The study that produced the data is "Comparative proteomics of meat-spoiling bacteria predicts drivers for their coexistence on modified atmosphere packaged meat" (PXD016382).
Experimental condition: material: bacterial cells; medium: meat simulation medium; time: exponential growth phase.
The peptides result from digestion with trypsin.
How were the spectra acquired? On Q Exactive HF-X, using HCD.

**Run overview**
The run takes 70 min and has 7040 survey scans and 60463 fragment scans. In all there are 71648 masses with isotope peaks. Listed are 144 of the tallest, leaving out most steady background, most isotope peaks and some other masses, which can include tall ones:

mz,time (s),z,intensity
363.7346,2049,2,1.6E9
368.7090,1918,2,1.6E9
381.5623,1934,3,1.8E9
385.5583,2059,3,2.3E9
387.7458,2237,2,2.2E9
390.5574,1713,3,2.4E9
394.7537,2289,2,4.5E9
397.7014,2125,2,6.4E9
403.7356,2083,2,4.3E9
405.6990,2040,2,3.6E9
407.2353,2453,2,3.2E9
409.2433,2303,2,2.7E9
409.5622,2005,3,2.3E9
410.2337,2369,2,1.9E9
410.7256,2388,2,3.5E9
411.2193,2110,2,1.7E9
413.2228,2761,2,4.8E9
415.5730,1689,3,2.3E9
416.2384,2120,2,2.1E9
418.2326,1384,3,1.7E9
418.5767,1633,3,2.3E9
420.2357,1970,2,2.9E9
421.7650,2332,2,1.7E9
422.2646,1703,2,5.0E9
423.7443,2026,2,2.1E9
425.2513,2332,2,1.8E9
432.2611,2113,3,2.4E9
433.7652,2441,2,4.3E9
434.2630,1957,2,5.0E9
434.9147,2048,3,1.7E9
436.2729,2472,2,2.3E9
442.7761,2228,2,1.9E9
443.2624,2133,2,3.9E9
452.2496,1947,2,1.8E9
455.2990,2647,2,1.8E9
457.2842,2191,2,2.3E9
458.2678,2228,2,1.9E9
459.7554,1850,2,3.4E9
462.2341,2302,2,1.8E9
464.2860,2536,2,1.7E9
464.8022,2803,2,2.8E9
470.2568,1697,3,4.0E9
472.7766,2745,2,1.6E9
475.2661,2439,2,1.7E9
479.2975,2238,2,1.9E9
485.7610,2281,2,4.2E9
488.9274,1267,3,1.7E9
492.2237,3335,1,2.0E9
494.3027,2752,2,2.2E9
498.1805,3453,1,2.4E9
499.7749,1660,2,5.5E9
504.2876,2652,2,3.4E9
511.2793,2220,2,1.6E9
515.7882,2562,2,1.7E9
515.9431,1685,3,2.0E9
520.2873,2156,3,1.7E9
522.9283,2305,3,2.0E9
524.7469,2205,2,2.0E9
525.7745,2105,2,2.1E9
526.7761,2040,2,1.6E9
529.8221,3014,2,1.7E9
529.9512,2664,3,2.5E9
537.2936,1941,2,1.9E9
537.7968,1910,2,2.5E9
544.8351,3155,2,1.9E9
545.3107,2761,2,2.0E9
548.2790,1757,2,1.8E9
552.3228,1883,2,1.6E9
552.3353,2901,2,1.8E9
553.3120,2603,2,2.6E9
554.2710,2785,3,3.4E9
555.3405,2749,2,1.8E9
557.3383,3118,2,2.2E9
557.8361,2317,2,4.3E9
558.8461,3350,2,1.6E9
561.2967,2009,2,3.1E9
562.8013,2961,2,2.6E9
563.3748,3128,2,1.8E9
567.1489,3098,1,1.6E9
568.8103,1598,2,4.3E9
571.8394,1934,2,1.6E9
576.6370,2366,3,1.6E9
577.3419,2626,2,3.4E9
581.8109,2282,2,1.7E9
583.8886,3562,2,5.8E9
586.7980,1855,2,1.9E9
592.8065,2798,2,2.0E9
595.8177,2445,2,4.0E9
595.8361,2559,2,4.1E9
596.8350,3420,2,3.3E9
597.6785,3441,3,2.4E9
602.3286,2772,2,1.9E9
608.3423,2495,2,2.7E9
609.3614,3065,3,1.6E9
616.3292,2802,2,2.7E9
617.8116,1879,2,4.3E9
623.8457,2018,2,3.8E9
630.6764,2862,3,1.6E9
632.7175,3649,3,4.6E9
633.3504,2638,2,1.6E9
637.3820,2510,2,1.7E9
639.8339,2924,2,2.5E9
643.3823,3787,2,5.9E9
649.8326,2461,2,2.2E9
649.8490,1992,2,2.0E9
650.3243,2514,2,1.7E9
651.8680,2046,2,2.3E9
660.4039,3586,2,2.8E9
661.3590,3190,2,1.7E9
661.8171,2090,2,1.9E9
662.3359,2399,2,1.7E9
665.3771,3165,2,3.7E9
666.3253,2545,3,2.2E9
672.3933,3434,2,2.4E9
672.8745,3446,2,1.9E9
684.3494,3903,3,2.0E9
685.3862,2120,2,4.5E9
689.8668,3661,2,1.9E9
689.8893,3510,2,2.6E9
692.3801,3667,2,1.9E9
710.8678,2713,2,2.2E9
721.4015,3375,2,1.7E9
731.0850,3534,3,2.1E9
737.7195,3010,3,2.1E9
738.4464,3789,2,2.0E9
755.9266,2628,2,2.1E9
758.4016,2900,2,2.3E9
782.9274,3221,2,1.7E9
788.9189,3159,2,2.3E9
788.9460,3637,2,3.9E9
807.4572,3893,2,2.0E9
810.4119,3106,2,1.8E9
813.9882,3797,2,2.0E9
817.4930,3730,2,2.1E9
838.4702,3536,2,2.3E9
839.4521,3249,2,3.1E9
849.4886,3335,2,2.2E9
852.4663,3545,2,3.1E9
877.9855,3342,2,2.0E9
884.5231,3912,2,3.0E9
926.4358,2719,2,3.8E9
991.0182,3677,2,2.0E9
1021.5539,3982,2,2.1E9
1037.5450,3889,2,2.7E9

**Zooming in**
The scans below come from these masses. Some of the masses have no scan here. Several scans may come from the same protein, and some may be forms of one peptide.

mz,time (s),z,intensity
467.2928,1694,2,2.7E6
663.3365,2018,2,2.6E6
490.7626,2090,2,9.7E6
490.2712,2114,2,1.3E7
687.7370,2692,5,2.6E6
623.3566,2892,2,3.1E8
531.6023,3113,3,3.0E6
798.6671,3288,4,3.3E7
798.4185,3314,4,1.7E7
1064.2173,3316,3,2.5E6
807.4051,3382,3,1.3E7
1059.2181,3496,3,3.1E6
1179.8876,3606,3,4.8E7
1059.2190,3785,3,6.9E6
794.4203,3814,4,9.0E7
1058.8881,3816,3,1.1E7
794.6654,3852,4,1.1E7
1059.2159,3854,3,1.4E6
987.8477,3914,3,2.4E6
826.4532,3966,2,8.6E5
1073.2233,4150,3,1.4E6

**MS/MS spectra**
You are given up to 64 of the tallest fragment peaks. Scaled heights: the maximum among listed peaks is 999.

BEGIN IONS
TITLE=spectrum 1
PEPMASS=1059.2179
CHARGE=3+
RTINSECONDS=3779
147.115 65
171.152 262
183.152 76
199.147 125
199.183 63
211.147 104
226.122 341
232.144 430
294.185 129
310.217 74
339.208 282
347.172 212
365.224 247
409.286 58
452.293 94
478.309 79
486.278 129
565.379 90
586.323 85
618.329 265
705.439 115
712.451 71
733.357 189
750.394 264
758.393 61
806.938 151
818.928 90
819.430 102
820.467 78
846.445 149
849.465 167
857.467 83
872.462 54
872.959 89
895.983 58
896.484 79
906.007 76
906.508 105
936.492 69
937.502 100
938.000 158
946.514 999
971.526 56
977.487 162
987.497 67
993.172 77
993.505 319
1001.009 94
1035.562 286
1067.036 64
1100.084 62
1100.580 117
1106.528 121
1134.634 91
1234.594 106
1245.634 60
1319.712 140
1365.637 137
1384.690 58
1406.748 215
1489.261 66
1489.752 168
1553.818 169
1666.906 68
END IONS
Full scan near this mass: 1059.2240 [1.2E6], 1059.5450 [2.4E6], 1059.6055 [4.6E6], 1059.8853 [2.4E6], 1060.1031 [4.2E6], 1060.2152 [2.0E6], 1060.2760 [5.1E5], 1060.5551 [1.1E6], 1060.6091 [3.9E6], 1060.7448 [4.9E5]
Interpreted peaks: 232.144 = y2; 347.172 = y3; 618.329 = y6; 733.357 = y7; 846.445 = y8; 977.487 = y9; 1106.528 = y10; 1234.594 = y11; 1365.637 = y12; 1489.261 = y26(2+); 993.172 = y26(3+); 199.147 = b2; 409.286 = b4; 849.465 = b15(2+); 906.007 = b16(2+); 971.526 = b17(2+); 1035.562 = b18(2+); 1100.084 = b19(2+); 171.152 = a2; 310.217 = VPI internal; 906.508 = b16(2+) isotope; 1100.580 = b19(2+) isotope; 1489.752 = y26(2+) isotope
Proposed peptide: VVPIVHNRPIEDVNDIMQEMIDGTIN(deam)GR
Est. probability: 90%
Source protein: Alcohol dehydrogenase (adhP, A0A2X0PXZ1)

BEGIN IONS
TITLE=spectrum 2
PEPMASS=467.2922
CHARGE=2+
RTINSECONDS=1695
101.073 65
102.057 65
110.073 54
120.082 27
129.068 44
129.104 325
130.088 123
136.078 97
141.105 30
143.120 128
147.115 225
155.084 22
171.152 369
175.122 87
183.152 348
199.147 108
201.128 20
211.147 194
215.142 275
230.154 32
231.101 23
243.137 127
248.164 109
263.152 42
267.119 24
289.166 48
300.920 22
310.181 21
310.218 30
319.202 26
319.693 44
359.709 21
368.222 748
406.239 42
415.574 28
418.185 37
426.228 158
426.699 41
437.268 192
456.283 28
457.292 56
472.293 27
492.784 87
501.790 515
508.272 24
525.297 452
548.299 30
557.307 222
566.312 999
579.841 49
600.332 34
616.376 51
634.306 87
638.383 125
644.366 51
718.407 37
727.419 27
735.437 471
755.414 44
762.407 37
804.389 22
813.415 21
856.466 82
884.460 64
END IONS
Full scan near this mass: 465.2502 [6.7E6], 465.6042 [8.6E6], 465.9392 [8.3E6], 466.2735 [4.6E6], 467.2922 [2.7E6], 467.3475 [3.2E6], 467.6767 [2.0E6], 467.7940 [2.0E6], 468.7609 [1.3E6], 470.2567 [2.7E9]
Interpreted peaks: 175.122 = y1; 289.166 = y2; 426.228 = y3; 525.297 = y4; 263.152 = y4(2+); 638.383 = y5; 319.693 = y5(2+); 735.437 = y6; 368.222 = y6(2+); 199.147 = b2; 508.272 = y4-17; 718.407 = y6-17; 359.709 = y6-17(2+); 171.152 = a2; 310.218 = VPI internal; 110.073 = Imm-H
Proposed peptide: VVPIVHNR
Est. probability: 99%
Source protein: Alcohol dehydrogenase (adhP, A0A2X0PXZ1)

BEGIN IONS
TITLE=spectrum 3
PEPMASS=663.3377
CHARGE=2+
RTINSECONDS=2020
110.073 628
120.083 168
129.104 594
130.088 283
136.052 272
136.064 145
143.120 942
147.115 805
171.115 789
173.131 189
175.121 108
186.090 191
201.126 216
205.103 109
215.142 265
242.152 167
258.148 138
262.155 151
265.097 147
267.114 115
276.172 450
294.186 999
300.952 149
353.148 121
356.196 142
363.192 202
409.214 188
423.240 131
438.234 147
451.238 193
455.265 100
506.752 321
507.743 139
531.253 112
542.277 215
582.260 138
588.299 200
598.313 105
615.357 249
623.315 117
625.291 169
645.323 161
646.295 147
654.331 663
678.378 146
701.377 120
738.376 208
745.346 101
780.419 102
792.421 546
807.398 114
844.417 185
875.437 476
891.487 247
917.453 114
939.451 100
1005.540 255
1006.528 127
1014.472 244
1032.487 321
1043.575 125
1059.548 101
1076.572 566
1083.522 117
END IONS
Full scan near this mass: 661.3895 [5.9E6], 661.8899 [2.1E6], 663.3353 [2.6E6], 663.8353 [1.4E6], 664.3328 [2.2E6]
Interpreted peaks: 147.115 = y1; 294.186 = y2; 409.214 = y3; 625.291 = y5; 738.376 = y6; 875.437 = y7; 506.752 = y8(2+); 1083.522 = y9; 542.277 = y9(2+); 451.238 = b4; 588.299 = b5; 701.377 = b6; 917.453 = b8; 1032.487 = b9; 129.104 = y1-18; 130.088 = y1-17; 276.172 = y2-18; 1014.472 = b9-18; 507.743 = b9-18(2+); 215.142 = a2; 423.240 = a4; 654.331 = prec-18(2+); 110.073 = Imm-H; 120.083 = Imm-F
Proposed peptide: EIAHHITDDFK
Est. probability: 99%
Source protein: Cof-type HAD-IIB family hydrolase (BTBSAS_40132, A0A1D2KMY5)

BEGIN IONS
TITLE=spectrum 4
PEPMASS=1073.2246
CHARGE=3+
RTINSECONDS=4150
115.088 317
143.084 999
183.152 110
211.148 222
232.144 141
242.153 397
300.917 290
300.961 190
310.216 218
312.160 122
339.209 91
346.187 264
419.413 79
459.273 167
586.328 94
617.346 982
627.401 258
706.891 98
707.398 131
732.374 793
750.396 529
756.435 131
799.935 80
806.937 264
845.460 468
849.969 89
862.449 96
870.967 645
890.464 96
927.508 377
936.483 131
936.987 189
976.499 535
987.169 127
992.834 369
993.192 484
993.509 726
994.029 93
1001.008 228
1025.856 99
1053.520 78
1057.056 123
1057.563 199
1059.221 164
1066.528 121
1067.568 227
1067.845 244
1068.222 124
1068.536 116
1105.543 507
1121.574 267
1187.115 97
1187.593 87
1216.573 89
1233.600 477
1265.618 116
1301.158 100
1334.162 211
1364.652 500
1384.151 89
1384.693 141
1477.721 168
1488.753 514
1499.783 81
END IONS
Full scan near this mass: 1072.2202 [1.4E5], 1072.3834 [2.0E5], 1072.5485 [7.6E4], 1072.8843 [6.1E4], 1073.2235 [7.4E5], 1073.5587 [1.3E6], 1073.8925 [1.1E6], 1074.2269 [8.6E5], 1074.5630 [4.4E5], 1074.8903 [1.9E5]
Interpreted peaks: 232.144 = y2; 346.187 = y3; 459.273 = y4; 617.346 = y6; 732.374 = y7; 845.460 = y8; 976.499 = y9; 1105.543 = y10; 1233.600 = y11; 1364.652 = y12; 1477.721 = y13; 1265.618 = y22(2+); 1334.162 = y23(2+); 1488.753 = y26(2+); 992.834 = y26(3+); 1025.856 = y27(3+); 143.084 = b1; 242.153 = b2; 339.209 = b3; 706.891 = b12(2+); 756.435 = b13(2+); 870.967 = b15(2+); 927.508 = b16(2+); 1057.056 = b18(2+); 1121.574 = b19(2+); 1187.115 = b20(2+); 1301.158 = b22(2+); 1216.573 = y11-17; 862.449 = b15-17(2+); 115.088 = a1; 183.152 = PI-28 internal; 211.148 = PI internal; 310.216 = VPI internal; 707.398 = b12(2+) isotope; 1057.563 = b18(2+) isotope
Proposed peptide: (carb)-VVPIVHNRPIEDVNDIMQEMIDGTINGR
Est. probability: 75%
Source protein: Alcohol dehydrogenase (adhP, A0A2X0PXZ1), if the peptide is right

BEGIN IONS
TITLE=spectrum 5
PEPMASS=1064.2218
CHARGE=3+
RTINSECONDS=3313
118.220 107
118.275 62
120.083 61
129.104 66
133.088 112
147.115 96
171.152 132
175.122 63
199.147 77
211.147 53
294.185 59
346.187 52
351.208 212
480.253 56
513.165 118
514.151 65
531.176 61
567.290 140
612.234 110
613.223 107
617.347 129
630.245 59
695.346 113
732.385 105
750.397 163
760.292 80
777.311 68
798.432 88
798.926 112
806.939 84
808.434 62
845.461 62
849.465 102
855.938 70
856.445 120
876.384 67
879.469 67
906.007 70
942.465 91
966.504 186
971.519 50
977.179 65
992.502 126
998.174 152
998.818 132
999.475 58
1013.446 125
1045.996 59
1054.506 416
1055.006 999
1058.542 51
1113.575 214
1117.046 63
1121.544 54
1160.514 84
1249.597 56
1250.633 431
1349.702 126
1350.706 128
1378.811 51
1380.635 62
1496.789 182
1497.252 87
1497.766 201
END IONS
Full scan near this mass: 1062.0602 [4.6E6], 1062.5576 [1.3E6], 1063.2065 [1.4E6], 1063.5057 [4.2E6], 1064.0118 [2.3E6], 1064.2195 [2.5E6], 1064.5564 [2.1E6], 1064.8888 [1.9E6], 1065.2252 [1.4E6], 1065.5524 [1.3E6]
Against scan 1, this peptide measures about 15.01 Da heavier. Recurring here: scan 1's b2, b15(2+) and b16(2+). Moved by the same mass, divided by the ion's charge: that scan's y9 to 992.502, y10 to 1121.544, y11 to 1249.597, y12 to 1380.635, y26(3+) to 998.174.
Interpreted peaks: 175.122 = y1; 346.187 = y3; 617.347 = y6; 845.461 = y8; 992.502 = y9; 1121.544 = y10; 1249.597 = y11; 1380.635 = y12; 998.174 = y26(3+); 199.147 = b2; 849.465 = b15(2+); 906.007 = b16(2+); 171.152 = a2; 1058.542 = prec-17(3+)
Proposed peptide: VVPIVHNRPIEDVNDIMQEM(ox)IDGTINGR
Est. probability: 90%
Source protein: Alcohol dehydrogenase (adhP, A0A2X0PXZ1)
Likely also present: ENGDDVFVHFSAIQSEGFK/2 at m/z 1063.51, with 147.115 = y1; 294.185 = y2; 351.208 = y3; 480.253 = y4; 531.176 = b5; 567.290 = y5; 630.245 = b6; 695.346 = y6; 808.434 = y7; 876.384 = b8; 879.469 = y8; 966.504 = y9; 1013.446 = b9; 1113.575 = y10; 1160.514 = b10; 1250.633 = y11; 1349.702 = y12

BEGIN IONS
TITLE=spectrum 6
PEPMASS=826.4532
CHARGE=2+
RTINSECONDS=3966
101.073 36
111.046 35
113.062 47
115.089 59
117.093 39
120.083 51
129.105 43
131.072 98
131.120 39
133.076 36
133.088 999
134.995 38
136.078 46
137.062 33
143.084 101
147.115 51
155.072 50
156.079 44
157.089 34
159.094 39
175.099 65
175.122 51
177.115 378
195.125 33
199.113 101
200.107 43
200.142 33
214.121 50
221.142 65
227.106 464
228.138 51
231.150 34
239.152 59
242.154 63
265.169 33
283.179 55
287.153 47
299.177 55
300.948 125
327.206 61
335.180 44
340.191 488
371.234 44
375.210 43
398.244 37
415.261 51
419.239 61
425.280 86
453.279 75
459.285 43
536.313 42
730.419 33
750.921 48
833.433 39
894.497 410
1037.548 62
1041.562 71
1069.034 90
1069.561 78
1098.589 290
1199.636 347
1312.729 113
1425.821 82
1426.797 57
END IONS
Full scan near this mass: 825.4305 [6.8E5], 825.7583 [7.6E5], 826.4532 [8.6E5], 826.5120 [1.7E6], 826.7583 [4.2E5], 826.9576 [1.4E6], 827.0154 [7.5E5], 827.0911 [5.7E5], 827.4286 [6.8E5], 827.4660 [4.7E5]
Interpreted peaks: 175.122 = y1; 894.497 = y7; 1041.562 = y8; 1098.589 = y9; 1199.636 = y10; 1312.729 = y11; 1425.821 = y12; 227.106 = b2; 340.191 = b3; 453.279 = b4; 536.313 = b5-18; 199.113 = a2; 425.280 = a4; 101.073 = Imm-Q; 120.083 = Imm-F
Proposed peptide: PELLTGFPQFSFLR
Est. probability: 99%
Source protein: Cof-type HAD-IIB family hydrolase (BTBSAS_40132, A0A1D2KMY5)

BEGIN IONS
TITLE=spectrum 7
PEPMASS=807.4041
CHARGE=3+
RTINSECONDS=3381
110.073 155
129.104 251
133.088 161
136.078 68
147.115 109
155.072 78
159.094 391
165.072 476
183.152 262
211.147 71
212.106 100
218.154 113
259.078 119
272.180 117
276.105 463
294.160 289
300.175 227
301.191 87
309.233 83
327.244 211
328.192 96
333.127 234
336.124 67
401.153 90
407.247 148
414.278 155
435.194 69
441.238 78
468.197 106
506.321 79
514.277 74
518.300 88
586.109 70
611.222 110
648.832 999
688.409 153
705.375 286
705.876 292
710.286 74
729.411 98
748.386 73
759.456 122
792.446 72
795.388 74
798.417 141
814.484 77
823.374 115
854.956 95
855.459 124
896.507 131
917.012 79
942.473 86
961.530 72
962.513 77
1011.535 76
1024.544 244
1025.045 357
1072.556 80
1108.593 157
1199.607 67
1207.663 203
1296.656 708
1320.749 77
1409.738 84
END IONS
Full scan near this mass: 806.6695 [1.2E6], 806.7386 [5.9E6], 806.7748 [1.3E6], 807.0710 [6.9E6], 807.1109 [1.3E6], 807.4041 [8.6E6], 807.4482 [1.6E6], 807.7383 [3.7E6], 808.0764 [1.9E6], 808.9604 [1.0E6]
Interpreted peaks: 147.115 = y1; 218.154 = y2; 518.300 = y5; 688.409 = y7; 896.507 = y9; 1011.535 = y10; 1199.607 = y12; 1296.656 = y13; 648.832 = y13(2+); 1409.738 = y14; 705.375 = y14(2+); 798.417 = y15(2+); 854.956 = y16(2+); 276.105 = b2; 333.127 = b3; 611.222 = b5; 129.104 = y1-18; 212.106 = b2-64; 259.078 = b2-17; 183.152 = LP-28 internal; 211.147 = LP internal; 272.180 = LW-28 internal; 300.175 = LW internal; 336.124 = GYD internal; 401.153 = PGMD internal; 110.073 = Imm-H; 136.078 = Imm-Y; 159.094 = Imm-W; 705.876 = y14(2+) isotope; 855.459 = y16(2+) isotope
Proposed peptide: M(ox)QGYDTLWLPGMDHAGIATQAK
Est. probability: 90%
Source protein: Valine--tRNA ligase (valS, A0AAW8RCY7, Carnobacterium divergens)

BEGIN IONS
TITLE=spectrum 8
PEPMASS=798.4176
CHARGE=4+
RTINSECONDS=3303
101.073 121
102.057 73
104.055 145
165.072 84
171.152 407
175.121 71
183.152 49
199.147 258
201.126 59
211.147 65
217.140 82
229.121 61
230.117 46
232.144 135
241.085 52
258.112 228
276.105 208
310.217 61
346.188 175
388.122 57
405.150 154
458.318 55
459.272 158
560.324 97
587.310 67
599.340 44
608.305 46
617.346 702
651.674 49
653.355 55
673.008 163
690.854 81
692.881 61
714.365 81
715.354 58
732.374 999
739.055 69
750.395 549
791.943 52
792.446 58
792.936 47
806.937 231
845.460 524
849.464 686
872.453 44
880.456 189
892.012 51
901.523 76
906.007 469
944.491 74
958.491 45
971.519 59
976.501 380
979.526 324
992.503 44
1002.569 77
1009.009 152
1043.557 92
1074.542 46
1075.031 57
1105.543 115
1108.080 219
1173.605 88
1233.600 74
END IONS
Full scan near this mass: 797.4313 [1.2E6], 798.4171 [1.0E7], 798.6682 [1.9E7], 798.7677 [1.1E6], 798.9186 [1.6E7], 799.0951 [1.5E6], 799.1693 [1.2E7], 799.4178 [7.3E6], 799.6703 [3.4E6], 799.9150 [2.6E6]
The same neutral mass as scan 5, in a different charge state and at about the same time. A modification may sit on another residue here, which would move the fragments between the two sites. Shared peaks include that scan's b2, b15(2+), b16(2+), y1, y3, y6 and y8.
Interpreted peaks: 175.121 = y1; 232.144 = y2; 346.188 = y3; 459.272 = y4; 560.324 = y5; 617.346 = y6; 732.374 = y7; 845.460 = y8; 976.501 = y9; 1105.543 = y10; 1233.600 = y11; 199.147 = b2; 791.943 = b14(2+); 849.464 = b15(2+); 906.007 = b16(2+); 979.526 = b17(2+); 653.355 = b17(3+); 1043.557 = b18(2+); 1108.080 = b19(2+); 739.055 = b19(3+); 1173.605 = b20(2+); 599.340 = y6-18; 714.365 = y7-18; 715.354 = y7-17; 958.491 = y9-18; 608.305 = y11-18(2+); 171.152 = a2; 183.152 = PI-28 internal; 201.126 = DI-28 internal; 211.147 = PI internal; 229.121 = DI internal; 230.117 = QE-28 internal; 258.112 = QE internal; 276.105 = M(ox)Q internal; 310.217 = VPI internal; 405.150 = M(ox)QE internal; 101.073 = Imm-Q; 102.057 = Imm-E; 104.055 = Imm-M; 792.446 = b14(2+) isotope
Proposed peptide: VVPIVHNRPIEDVNDIM(ox)QEMIDGTINGR
Est. probability: 99%
Source protein: Alcohol dehydrogenase (adhP, A0A2X0PXZ1)

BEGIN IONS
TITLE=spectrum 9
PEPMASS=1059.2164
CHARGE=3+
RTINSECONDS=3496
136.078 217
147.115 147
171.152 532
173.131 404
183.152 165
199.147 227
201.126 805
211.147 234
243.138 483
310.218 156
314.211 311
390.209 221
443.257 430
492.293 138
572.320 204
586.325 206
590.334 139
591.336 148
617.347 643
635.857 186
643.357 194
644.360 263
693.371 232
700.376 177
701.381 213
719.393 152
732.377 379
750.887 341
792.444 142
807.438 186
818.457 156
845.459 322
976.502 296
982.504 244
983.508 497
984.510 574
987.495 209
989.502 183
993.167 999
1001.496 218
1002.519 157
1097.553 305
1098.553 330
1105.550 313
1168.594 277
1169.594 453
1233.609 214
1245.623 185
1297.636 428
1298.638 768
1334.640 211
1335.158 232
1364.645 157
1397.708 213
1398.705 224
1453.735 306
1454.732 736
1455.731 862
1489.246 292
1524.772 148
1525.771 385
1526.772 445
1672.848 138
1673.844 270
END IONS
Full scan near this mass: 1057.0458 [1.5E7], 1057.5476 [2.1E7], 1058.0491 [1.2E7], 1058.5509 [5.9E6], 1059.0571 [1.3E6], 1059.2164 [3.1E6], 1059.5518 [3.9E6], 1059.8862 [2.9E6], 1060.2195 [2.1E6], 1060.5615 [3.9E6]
The same precursor as scan 1, but 5 min earlier. A modification may sit on another residue here, which would move the fragments between the two sites. Shared peaks include scan 1's b2, y26(2+) and y26(3+).
Interpreted peaks: 617.347 = y6; 732.377 = y7; 845.459 = y8; 976.502 = y9; 1105.550 = y10; 1233.609 = y11; 1364.645 = y12; 1334.640 = y23(2+); 1489.246 = y26(2+); 993.167 = y26(3+); 199.147 = b2; 792.444 = b14(2+); 314.211 = b6-18(2+); 171.152 = a2
Proposed peptide: VVPIVHNRPIEDVN(deam)DIMQEMIDGTINGR
Est. probability: 55%
Not ruled out: VVPIVHN(deam)RPIEDVNDIMQEMIDGTINGR [25%]
Same sequence; the site is what is uncertain.
Source protein: Alcohol dehydrogenase (adhP, A0A2X0PXZ1)

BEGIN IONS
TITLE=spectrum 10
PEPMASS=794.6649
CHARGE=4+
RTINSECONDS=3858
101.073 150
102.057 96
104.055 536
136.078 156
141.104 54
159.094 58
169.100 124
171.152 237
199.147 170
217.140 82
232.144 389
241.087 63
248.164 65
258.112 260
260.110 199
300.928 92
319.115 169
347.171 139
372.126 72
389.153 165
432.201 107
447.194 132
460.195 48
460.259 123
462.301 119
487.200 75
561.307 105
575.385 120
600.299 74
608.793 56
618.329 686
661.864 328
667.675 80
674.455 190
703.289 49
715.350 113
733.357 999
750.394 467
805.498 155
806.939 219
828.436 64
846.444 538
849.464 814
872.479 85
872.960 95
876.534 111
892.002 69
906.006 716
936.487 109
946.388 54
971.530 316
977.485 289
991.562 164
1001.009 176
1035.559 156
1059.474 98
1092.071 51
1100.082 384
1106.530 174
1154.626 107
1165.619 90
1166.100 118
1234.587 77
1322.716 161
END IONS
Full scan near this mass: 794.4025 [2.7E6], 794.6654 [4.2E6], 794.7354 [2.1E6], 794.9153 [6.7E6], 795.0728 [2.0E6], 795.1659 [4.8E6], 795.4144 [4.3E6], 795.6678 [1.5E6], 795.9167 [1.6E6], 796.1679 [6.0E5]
Same neutral mass as scan 1, at another charge. Shared peaks include that scan's y2, y3, y6, y7, y8, y9, y10 and y11.
Interpreted peaks: 232.144 = y2; 347.171 = y3; 460.259 = y4; 561.307 = y5; 618.329 = y6; 733.357 = y7; 846.444 = y8; 977.485 = y9; 1106.530 = y10; 1234.587 = y11; 199.147 = b2; 849.464 = b15(2+); 906.006 = b16(2+); 971.530 = b17(2+); 1035.559 = b18(2+); 1100.082 = b19(2+); 715.350 = y7-18; 828.436 = y8-18; 608.793 = y11-18(2+); 171.152 = a2; 258.112 = QE internal; 260.110 = MQ internal; 389.153 = MQE internal; 101.073 = Imm-Q; 102.057 = Imm-E; 104.055 = Imm-M
Proposed peptide: VVPIVHNRPIEDVNDIMQEMIDGTIN(deam)GR
Est. probability: 90%
Source protein: Alcohol dehydrogenase (adhP, A0A2X0PXZ1)

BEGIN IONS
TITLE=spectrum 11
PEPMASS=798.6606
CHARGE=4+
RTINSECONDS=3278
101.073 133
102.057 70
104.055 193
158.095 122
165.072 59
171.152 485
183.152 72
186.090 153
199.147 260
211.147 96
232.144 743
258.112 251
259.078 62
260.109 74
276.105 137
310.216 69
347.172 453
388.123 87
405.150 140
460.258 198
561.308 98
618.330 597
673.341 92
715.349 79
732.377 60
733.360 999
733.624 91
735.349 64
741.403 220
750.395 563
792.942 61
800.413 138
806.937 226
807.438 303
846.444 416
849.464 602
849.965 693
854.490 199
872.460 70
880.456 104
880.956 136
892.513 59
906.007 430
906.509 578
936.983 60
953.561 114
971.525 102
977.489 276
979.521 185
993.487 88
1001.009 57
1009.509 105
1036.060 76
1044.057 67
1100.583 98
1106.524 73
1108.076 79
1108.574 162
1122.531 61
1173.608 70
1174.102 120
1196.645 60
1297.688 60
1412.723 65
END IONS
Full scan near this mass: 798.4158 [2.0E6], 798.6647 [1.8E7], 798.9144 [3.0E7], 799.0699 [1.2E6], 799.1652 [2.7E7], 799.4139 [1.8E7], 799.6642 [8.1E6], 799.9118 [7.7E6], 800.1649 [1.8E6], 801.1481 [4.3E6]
Compared with scan 5, the neutral mass is about 0.97 Da heavier. The peaks in common include scan 5's b2, b15(2+) and b16(2+). Moved by the same mass: that scan's y6 to 618.330, y8 to 846.444.
Interpreted peaks: 232.144 = y2; 347.172 = y3; 460.258 = y4; 561.308 = y5; 618.330 = y6; 733.360 = y7; 846.444 = y8; 977.489 = y9; 1106.524 = y10; 199.147 = b2; 849.464 = b15(2+); 906.007 = b16(2+); 979.521 = b17(2+); 1108.076 = b19(2+); 1173.608 = b20(2+); 158.095 = y1-17; 715.349 = y7-18; 171.152 = a2; 183.152 = PI-28 internal; 211.147 = PI internal; 258.112 = QE internal; 276.105 = M(ox)Q internal; 310.216 = VPI internal; 405.150 = M(ox)QE internal; 101.073 = Imm-Q; 102.057 = Imm-E; 104.055 = Imm-M; 849.965 = b15(2+) isotope; 906.509 = b16(2+) isotope; 1108.574 = b19(2+) isotope; 1174.102 = b20(2+) isotope
Proposed peptide: VVPIVHNRPIEDVNDIM(ox)QEMIDGTIN(deam)GR
Est. probability: 90%
Source protein: Alcohol dehydrogenase (adhP, A0A2X0PXZ1)

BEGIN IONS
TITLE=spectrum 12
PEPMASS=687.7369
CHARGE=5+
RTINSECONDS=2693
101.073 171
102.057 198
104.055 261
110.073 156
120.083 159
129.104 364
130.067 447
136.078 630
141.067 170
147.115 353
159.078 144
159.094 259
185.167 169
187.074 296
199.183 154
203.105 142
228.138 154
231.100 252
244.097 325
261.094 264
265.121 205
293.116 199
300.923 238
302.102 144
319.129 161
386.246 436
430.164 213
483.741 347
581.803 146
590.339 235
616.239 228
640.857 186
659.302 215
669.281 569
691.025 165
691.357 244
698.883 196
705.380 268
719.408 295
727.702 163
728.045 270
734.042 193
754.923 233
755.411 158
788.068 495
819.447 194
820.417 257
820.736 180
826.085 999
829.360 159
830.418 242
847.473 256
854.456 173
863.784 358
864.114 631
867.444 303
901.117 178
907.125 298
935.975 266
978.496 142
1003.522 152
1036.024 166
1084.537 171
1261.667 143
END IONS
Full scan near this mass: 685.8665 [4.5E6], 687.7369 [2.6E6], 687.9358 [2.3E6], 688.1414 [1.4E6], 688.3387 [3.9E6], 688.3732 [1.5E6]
Interpreted peaks: 147.115 = y1; 698.883 = y11(2+); 867.444 = y14(2+); 935.975 = y15(2+); 1036.024 = y17(2+); 691.025 = y17(3+); 788.068 = y19(3+); 826.085 = y20(3+); 863.784 = y21(3+); 187.074 = b2; 302.102 = b3; 430.164 = b4; 616.239 = b5; 129.104 = y1-18; 130.067 = y2-17(2+); 159.078 = a2; 101.073 = Imm-Q; 102.057 = Imm-E; 110.073 = Imm-H; 136.078 = Imm-Y; 159.094 = Imm-W; 691.357 = y17(3+) isotope; 864.114 = y21(3+) isotope
Proposed peptide: ADDQWTELNYQSLHSSYPQHRPQLYTEK
Est. probability: 90%
Source protein: Cof-type HAD-IIB family hydrolase (BTBSAS_40132, A0A1D2KMY5)

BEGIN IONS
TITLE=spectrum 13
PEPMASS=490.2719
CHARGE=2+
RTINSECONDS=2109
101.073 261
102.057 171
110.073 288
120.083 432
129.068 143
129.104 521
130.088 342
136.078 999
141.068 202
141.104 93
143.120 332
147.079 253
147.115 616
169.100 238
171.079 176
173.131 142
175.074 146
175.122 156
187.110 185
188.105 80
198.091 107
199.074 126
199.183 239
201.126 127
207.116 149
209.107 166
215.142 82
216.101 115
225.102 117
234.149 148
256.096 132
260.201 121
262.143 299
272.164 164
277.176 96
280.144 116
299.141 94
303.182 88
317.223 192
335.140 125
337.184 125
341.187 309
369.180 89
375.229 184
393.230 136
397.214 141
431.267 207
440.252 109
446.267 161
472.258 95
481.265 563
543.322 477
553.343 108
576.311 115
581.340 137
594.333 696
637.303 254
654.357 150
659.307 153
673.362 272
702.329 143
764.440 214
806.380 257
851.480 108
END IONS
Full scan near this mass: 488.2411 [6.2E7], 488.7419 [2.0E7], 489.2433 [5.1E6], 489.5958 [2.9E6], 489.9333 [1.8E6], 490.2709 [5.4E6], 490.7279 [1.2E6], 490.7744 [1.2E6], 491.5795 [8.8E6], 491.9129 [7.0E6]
Interpreted peaks: 147.115 = y1; 260.201 = y2; 317.223 = y3; 431.267 = y4; 594.333 = y5; 764.440 = y7; 851.480 = y8; 216.101 = b2; 129.104 = y1-18; 130.088 = y1-17; 198.091 = b2-18; 199.074 = b2-17; 256.096 = b3-17; 369.180 = b4-17; 702.329 = b7-18; 101.073 = a1; 188.105 = a2; 481.265 = prec-18(2+); 335.140 = YNG internal; 136.078 = Imm-Y
Proposed peptide: QSGIYNGLK
Est. probability: 99%
Source protein: Cof-type HAD-IIB family hydrolase (BTBSAS_40132, A0A1D2KMY5)

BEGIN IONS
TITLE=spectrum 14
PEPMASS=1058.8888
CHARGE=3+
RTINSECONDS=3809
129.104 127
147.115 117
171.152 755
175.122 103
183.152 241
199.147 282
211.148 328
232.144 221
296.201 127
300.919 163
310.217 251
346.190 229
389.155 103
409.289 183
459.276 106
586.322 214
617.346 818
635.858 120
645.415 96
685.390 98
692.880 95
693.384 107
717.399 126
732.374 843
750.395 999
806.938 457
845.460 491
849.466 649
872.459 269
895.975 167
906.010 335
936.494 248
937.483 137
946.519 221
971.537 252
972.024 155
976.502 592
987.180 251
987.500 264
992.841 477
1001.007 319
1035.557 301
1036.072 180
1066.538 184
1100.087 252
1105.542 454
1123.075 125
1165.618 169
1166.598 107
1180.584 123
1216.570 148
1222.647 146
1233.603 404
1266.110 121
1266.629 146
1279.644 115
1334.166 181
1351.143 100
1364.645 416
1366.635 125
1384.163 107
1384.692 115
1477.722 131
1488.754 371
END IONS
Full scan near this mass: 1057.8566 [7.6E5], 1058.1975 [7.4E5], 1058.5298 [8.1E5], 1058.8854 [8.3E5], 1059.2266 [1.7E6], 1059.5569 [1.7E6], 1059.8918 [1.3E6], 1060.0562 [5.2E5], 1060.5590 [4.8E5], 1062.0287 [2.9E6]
Relative to scan 10, the neutral mass is about 0.99 Da lighter. Shared peaks include that scan's b2, b15(2+), b16(2+), b17(2+), b18(2+), b19(2+) and y2. Shifted by that mass: scan 10's y3 to 346.190, y4 to 459.276, y6 to 617.346, y7 to 732.374, y8 to 845.460.
Interpreted peaks: 175.122 = y1; 232.144 = y2; 346.190 = y3; 459.276 = y4; 617.346 = y6; 732.374 = y7; 845.460 = y8; 976.502 = y9; 1105.542 = y10; 1233.603 = y11; 1364.645 = y12; 1477.722 = y13; 1334.166 = y23(2+); 1488.754 = y26(2+); 992.841 = y26(3+); 199.147 = b2; 296.201 = b3; 409.289 = b4; 645.415 = b6; 685.390 = b12(2+); 849.466 = b15(2+); 906.010 = b16(2+); 971.537 = b17(2+); 1035.557 = b18(2+); 1100.087 = b19(2+); 1165.618 = b20(2+); 1279.644 = b22(2+); 1216.570 = y11-17; 171.152 = a2; 183.152 = PI-28 internal; 211.148 = PI internal; 310.217 = VPI internal; 389.155 = MQE internal
Proposed peptide: VVPIVHNRPIEDVNDIMQEMIDGTINGR
Est. probability: 99%
Source protein: Alcohol dehydrogenase (adhP, A0A2X0PXZ1)

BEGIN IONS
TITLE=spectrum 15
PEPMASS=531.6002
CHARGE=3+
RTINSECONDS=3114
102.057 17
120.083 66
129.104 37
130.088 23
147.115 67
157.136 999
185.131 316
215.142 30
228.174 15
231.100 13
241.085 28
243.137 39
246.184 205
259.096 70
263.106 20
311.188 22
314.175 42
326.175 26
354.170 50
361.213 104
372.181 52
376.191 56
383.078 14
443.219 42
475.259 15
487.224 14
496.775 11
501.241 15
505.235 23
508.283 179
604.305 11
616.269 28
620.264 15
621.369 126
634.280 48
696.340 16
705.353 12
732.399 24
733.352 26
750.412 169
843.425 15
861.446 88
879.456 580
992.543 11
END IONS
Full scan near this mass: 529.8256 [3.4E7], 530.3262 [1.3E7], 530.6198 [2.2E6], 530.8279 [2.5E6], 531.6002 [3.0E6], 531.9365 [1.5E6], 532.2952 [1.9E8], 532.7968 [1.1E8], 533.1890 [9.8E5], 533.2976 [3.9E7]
Interpreted peaks: 147.115 = y1; 475.259 = y5; 696.340 = b6; 130.088 = y1-17; 604.305 = y6-18; 733.352 = y7-17; 102.057 = a1; 120.083 = Imm-F
Proposed peptide: ED(-h2o)LREAFQFAAEGK
Est. probability: 20%
Not ruled out: EDLRE(-h2o)AFQFAAEGK [10%]; E(-h2o)DLREAFQFAAEGK [10%]
Same sequence; the site is what is uncertain.
Source protein: Alcohol dehydrogenase (adhP, A0A2X0PXZ1), if the peptide is right

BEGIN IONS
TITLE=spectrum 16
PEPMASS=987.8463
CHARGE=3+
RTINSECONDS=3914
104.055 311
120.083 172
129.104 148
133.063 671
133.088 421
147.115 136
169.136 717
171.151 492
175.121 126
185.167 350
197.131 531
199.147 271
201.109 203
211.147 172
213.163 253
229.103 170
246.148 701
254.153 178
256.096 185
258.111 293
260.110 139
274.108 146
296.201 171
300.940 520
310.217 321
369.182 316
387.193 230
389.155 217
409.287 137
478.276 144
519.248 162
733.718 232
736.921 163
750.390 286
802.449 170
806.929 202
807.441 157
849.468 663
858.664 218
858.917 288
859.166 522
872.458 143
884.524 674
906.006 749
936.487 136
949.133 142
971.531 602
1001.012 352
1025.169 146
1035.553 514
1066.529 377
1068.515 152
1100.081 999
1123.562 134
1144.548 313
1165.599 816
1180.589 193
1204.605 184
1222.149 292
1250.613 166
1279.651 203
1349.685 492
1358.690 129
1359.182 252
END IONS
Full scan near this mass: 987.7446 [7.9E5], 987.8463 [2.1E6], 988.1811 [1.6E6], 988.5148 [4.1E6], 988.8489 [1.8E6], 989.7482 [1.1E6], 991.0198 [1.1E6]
Compared with scan 14, this peptide measures about 213.13 Da lighter. Recurring here: that scan's b4, b15(2+), b16(2+), b17(2+), b18(2+), b19(2+), b20(2+) and b22(2+). Moved by the same mass: that scan's y3 to 133.063 (y1 here), y4 to 246.148 (y2 here), y7 to 519.248 (y5 here).
Interpreted peaks: 133.063 = y1; 246.148 = y2; 519.248 = y5; 199.147 = b2; 296.201 = b3; 409.287 = b4; 849.468 = b15(2+); 906.006 = b16(2+); 971.531 = b17(2+); 1035.553 = b18(2+); 1100.081 = b19(2+); 1165.599 = b20(2+); 1222.149 = b21(2+); 1279.651 = b22(2+); 1358.690 = b24(2+); 387.193 = y4-17; 1349.685 = b24-18(2+); 171.151 = a2; 169.136 = VP-28 internal; 185.167 = IV-28 internal; 197.131 = VP internal; 211.147 = PI internal; 213.163 = IV internal; 256.096 = DGT-18 internal; 258.111 = QE internal; 260.110 = MQ internal; 274.108 = DGT internal; 310.217 = VPI internal; 389.155 = MQE internal; 104.055 = Imm-M; 1359.182 = b24(2+) isotope
Proposed peptide: VVPIVHNRPIEDVNDIMQEMIDGTIN
Est. probability: 99%
Source protein: Alcohol dehydrogenase (adhP, A0A2X0PXZ1)

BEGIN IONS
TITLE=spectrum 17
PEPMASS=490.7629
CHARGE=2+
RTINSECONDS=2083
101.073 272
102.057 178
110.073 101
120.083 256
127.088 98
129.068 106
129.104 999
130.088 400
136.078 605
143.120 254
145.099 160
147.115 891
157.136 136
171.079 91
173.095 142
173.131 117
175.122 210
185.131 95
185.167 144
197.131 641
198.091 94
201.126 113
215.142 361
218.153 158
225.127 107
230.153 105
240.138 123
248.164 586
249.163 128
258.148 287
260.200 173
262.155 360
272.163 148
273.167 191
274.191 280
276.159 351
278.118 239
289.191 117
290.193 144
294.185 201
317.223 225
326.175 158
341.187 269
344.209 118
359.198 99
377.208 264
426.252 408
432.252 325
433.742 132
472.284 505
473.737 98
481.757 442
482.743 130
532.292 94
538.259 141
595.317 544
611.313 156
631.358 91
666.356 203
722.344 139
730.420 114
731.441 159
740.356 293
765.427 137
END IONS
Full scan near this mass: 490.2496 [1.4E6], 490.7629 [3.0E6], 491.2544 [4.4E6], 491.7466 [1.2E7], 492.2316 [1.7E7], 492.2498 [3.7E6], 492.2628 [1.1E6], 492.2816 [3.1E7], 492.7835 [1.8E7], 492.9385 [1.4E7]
Against scan 13, this peptide measures about 0.98 Da heavier. Shared peaks include scan 13's y1, y2 and y3. Moved by the same mass: scan 13's y4 to 432.252, y5 to 595.317, y7 to 765.427.
Interpreted peaks: 147.115 = y1; 260.200 = y2; 317.223 = y3; 432.252 = y4; 595.317 = y5; 765.427 = y7; 129.104 = y1-18; 130.088 = y1-17; 198.091 = b2-18; 101.073 = a1; 481.757 = prec-18(2+); 240.138 = SGI-18 internal; 258.148 = SGI internal; 136.078 = Imm-Y
Proposed peptide: QSGIYN(deam)GLK
Est. probability: 99%
Source protein: Cof-type HAD-IIB family hydrolase (BTBSAS_40132, A0A1D2KMY5)

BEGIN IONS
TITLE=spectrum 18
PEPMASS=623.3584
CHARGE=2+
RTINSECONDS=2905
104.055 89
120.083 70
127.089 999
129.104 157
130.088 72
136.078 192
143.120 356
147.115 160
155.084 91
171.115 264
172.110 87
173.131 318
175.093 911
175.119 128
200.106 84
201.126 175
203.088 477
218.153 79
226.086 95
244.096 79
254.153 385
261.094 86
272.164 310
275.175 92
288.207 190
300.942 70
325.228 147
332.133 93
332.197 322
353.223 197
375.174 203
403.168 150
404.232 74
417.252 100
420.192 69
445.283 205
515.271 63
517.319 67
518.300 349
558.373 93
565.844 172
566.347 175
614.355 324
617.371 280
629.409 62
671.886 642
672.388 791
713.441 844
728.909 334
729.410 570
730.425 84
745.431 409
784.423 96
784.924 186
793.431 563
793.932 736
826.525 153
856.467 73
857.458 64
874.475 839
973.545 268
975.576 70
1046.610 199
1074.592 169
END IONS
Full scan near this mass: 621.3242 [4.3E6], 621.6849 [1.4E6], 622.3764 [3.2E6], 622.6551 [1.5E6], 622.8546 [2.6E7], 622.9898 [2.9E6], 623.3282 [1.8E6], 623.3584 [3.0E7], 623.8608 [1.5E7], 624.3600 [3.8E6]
Interpreted peaks: 175.119 = y1; 404.232 = y4; 517.319 = y5; 713.441 = y7; 826.525 = y8; 1046.610 = y10; 200.106 = b2; 420.192 = b4; 729.410 = b7; 403.168 = b4-17; 515.271 = b5-18; 172.110 = a2; 614.355 = prec-18(2+); 136.078 = Imm-Y
Proposed peptide: QAGYLPVIATGR
Est. probability: 90%
Source protein: Cof-type HAD-IIB family hydrolase (BTBSAS_40132, A0A1D2KMY5)
Likely also present: GLTVEQVTELR/2 at m/z 622.85, with 171.115 = b2; 272.164 = b3; 288.207 = y2; 417.252 = y3; 518.300 = y4; 617.371 = y5; 745.431 = y6; 874.475 = y7; 973.545 = y8; 1074.592 = y9

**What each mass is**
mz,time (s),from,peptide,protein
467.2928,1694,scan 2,VVPIVHNR,adhP
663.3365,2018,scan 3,EIAHHITDDFK,Cof-type HAD-IIB family hydrolase (A0A1D2KMY5)
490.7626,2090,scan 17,QSGIYN(deam)GLK,Cof-type HAD-IIB family hydrolase (A0A1D2KMY5)
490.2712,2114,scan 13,QSGIYNGLK,Cof-type HAD-IIB family hydrolase (A0A1D2KMY5)
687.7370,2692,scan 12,ADDQWTELNYQSLHSSYPQHRPQLYTEK,Cof-type HAD-IIB family hydrolase (A0A1D2KMY5)
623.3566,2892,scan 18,QAGYLPVIATGR,Cof-type HAD-IIB family hydrolase (A0A1D2KMY5)
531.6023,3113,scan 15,ED(-h2o)LREAFQFAAEGK (only a guess),"adhP, if the peptide is right"
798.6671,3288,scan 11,VVPIVHNRPIEDVNDIM(ox)QEMIDGTIN(deam)GR,adhP
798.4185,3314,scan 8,VVPIVHNRPIEDVNDIM(ox)QEMIDGTINGR,adhP
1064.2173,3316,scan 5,VVPIVHNRPIEDVNDIMQEM(ox)IDGTINGR,adhP
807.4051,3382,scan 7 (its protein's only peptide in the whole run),M(ox)QGYDTLWLPGMDHAGIATQAK,valS (rests on one peptide)
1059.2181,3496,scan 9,VVPIVHNRPIEDVN(deam)DIMQEMIDGTINGR (site uncertain),adhP
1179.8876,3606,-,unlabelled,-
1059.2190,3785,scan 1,VVPIVHNRPIEDVNDIMQEMIDGTIN(deam)GR,adhP
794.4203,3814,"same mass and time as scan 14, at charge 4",VVPIVHNRPIEDVNDIMQEMIDGTINGR,adhP
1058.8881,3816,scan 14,VVPIVHNRPIEDVNDIMQEMIDGTINGR,adhP
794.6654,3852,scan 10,VVPIVHNRPIEDVNDIMQEMIDGTIN(deam)GR,adhP
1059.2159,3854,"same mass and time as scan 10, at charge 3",VVPIVHNRPIEDVNDIMQEMIDGTIN(deam)GR,adhP
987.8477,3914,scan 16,VVPIVHNRPIEDVNDIMQEMIDGTIN,adhP
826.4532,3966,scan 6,PELLTGFPQFSFLR,Cof-type HAD-IIB family hydrolase (A0A1D2KMY5)
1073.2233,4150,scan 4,(carb)-VVPIVHNRPIEDVNDIMQEMIDGTINGR (uncertain),"adhP, if the peptide is right"

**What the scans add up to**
- Scans 1, 2, 5, 8, 9, 10, 11, 14 and 16: 3 peptides of Alcohol dehydrogenase (adhP, A0A2X0PXZ1). These scans cover residues 304-331 of its 338 residues. Scans 4 and 15 may belong here too.
- Scans 3, 6, 12, 13, 17 and 18: 5 peptides of Cof-type HAD-IIB family hydrolase (BTBSAS_40132, A0A1D2KMY5). These scans cover residues 35-46, 115-142, 156-169 and 233-252 of its 257 residues.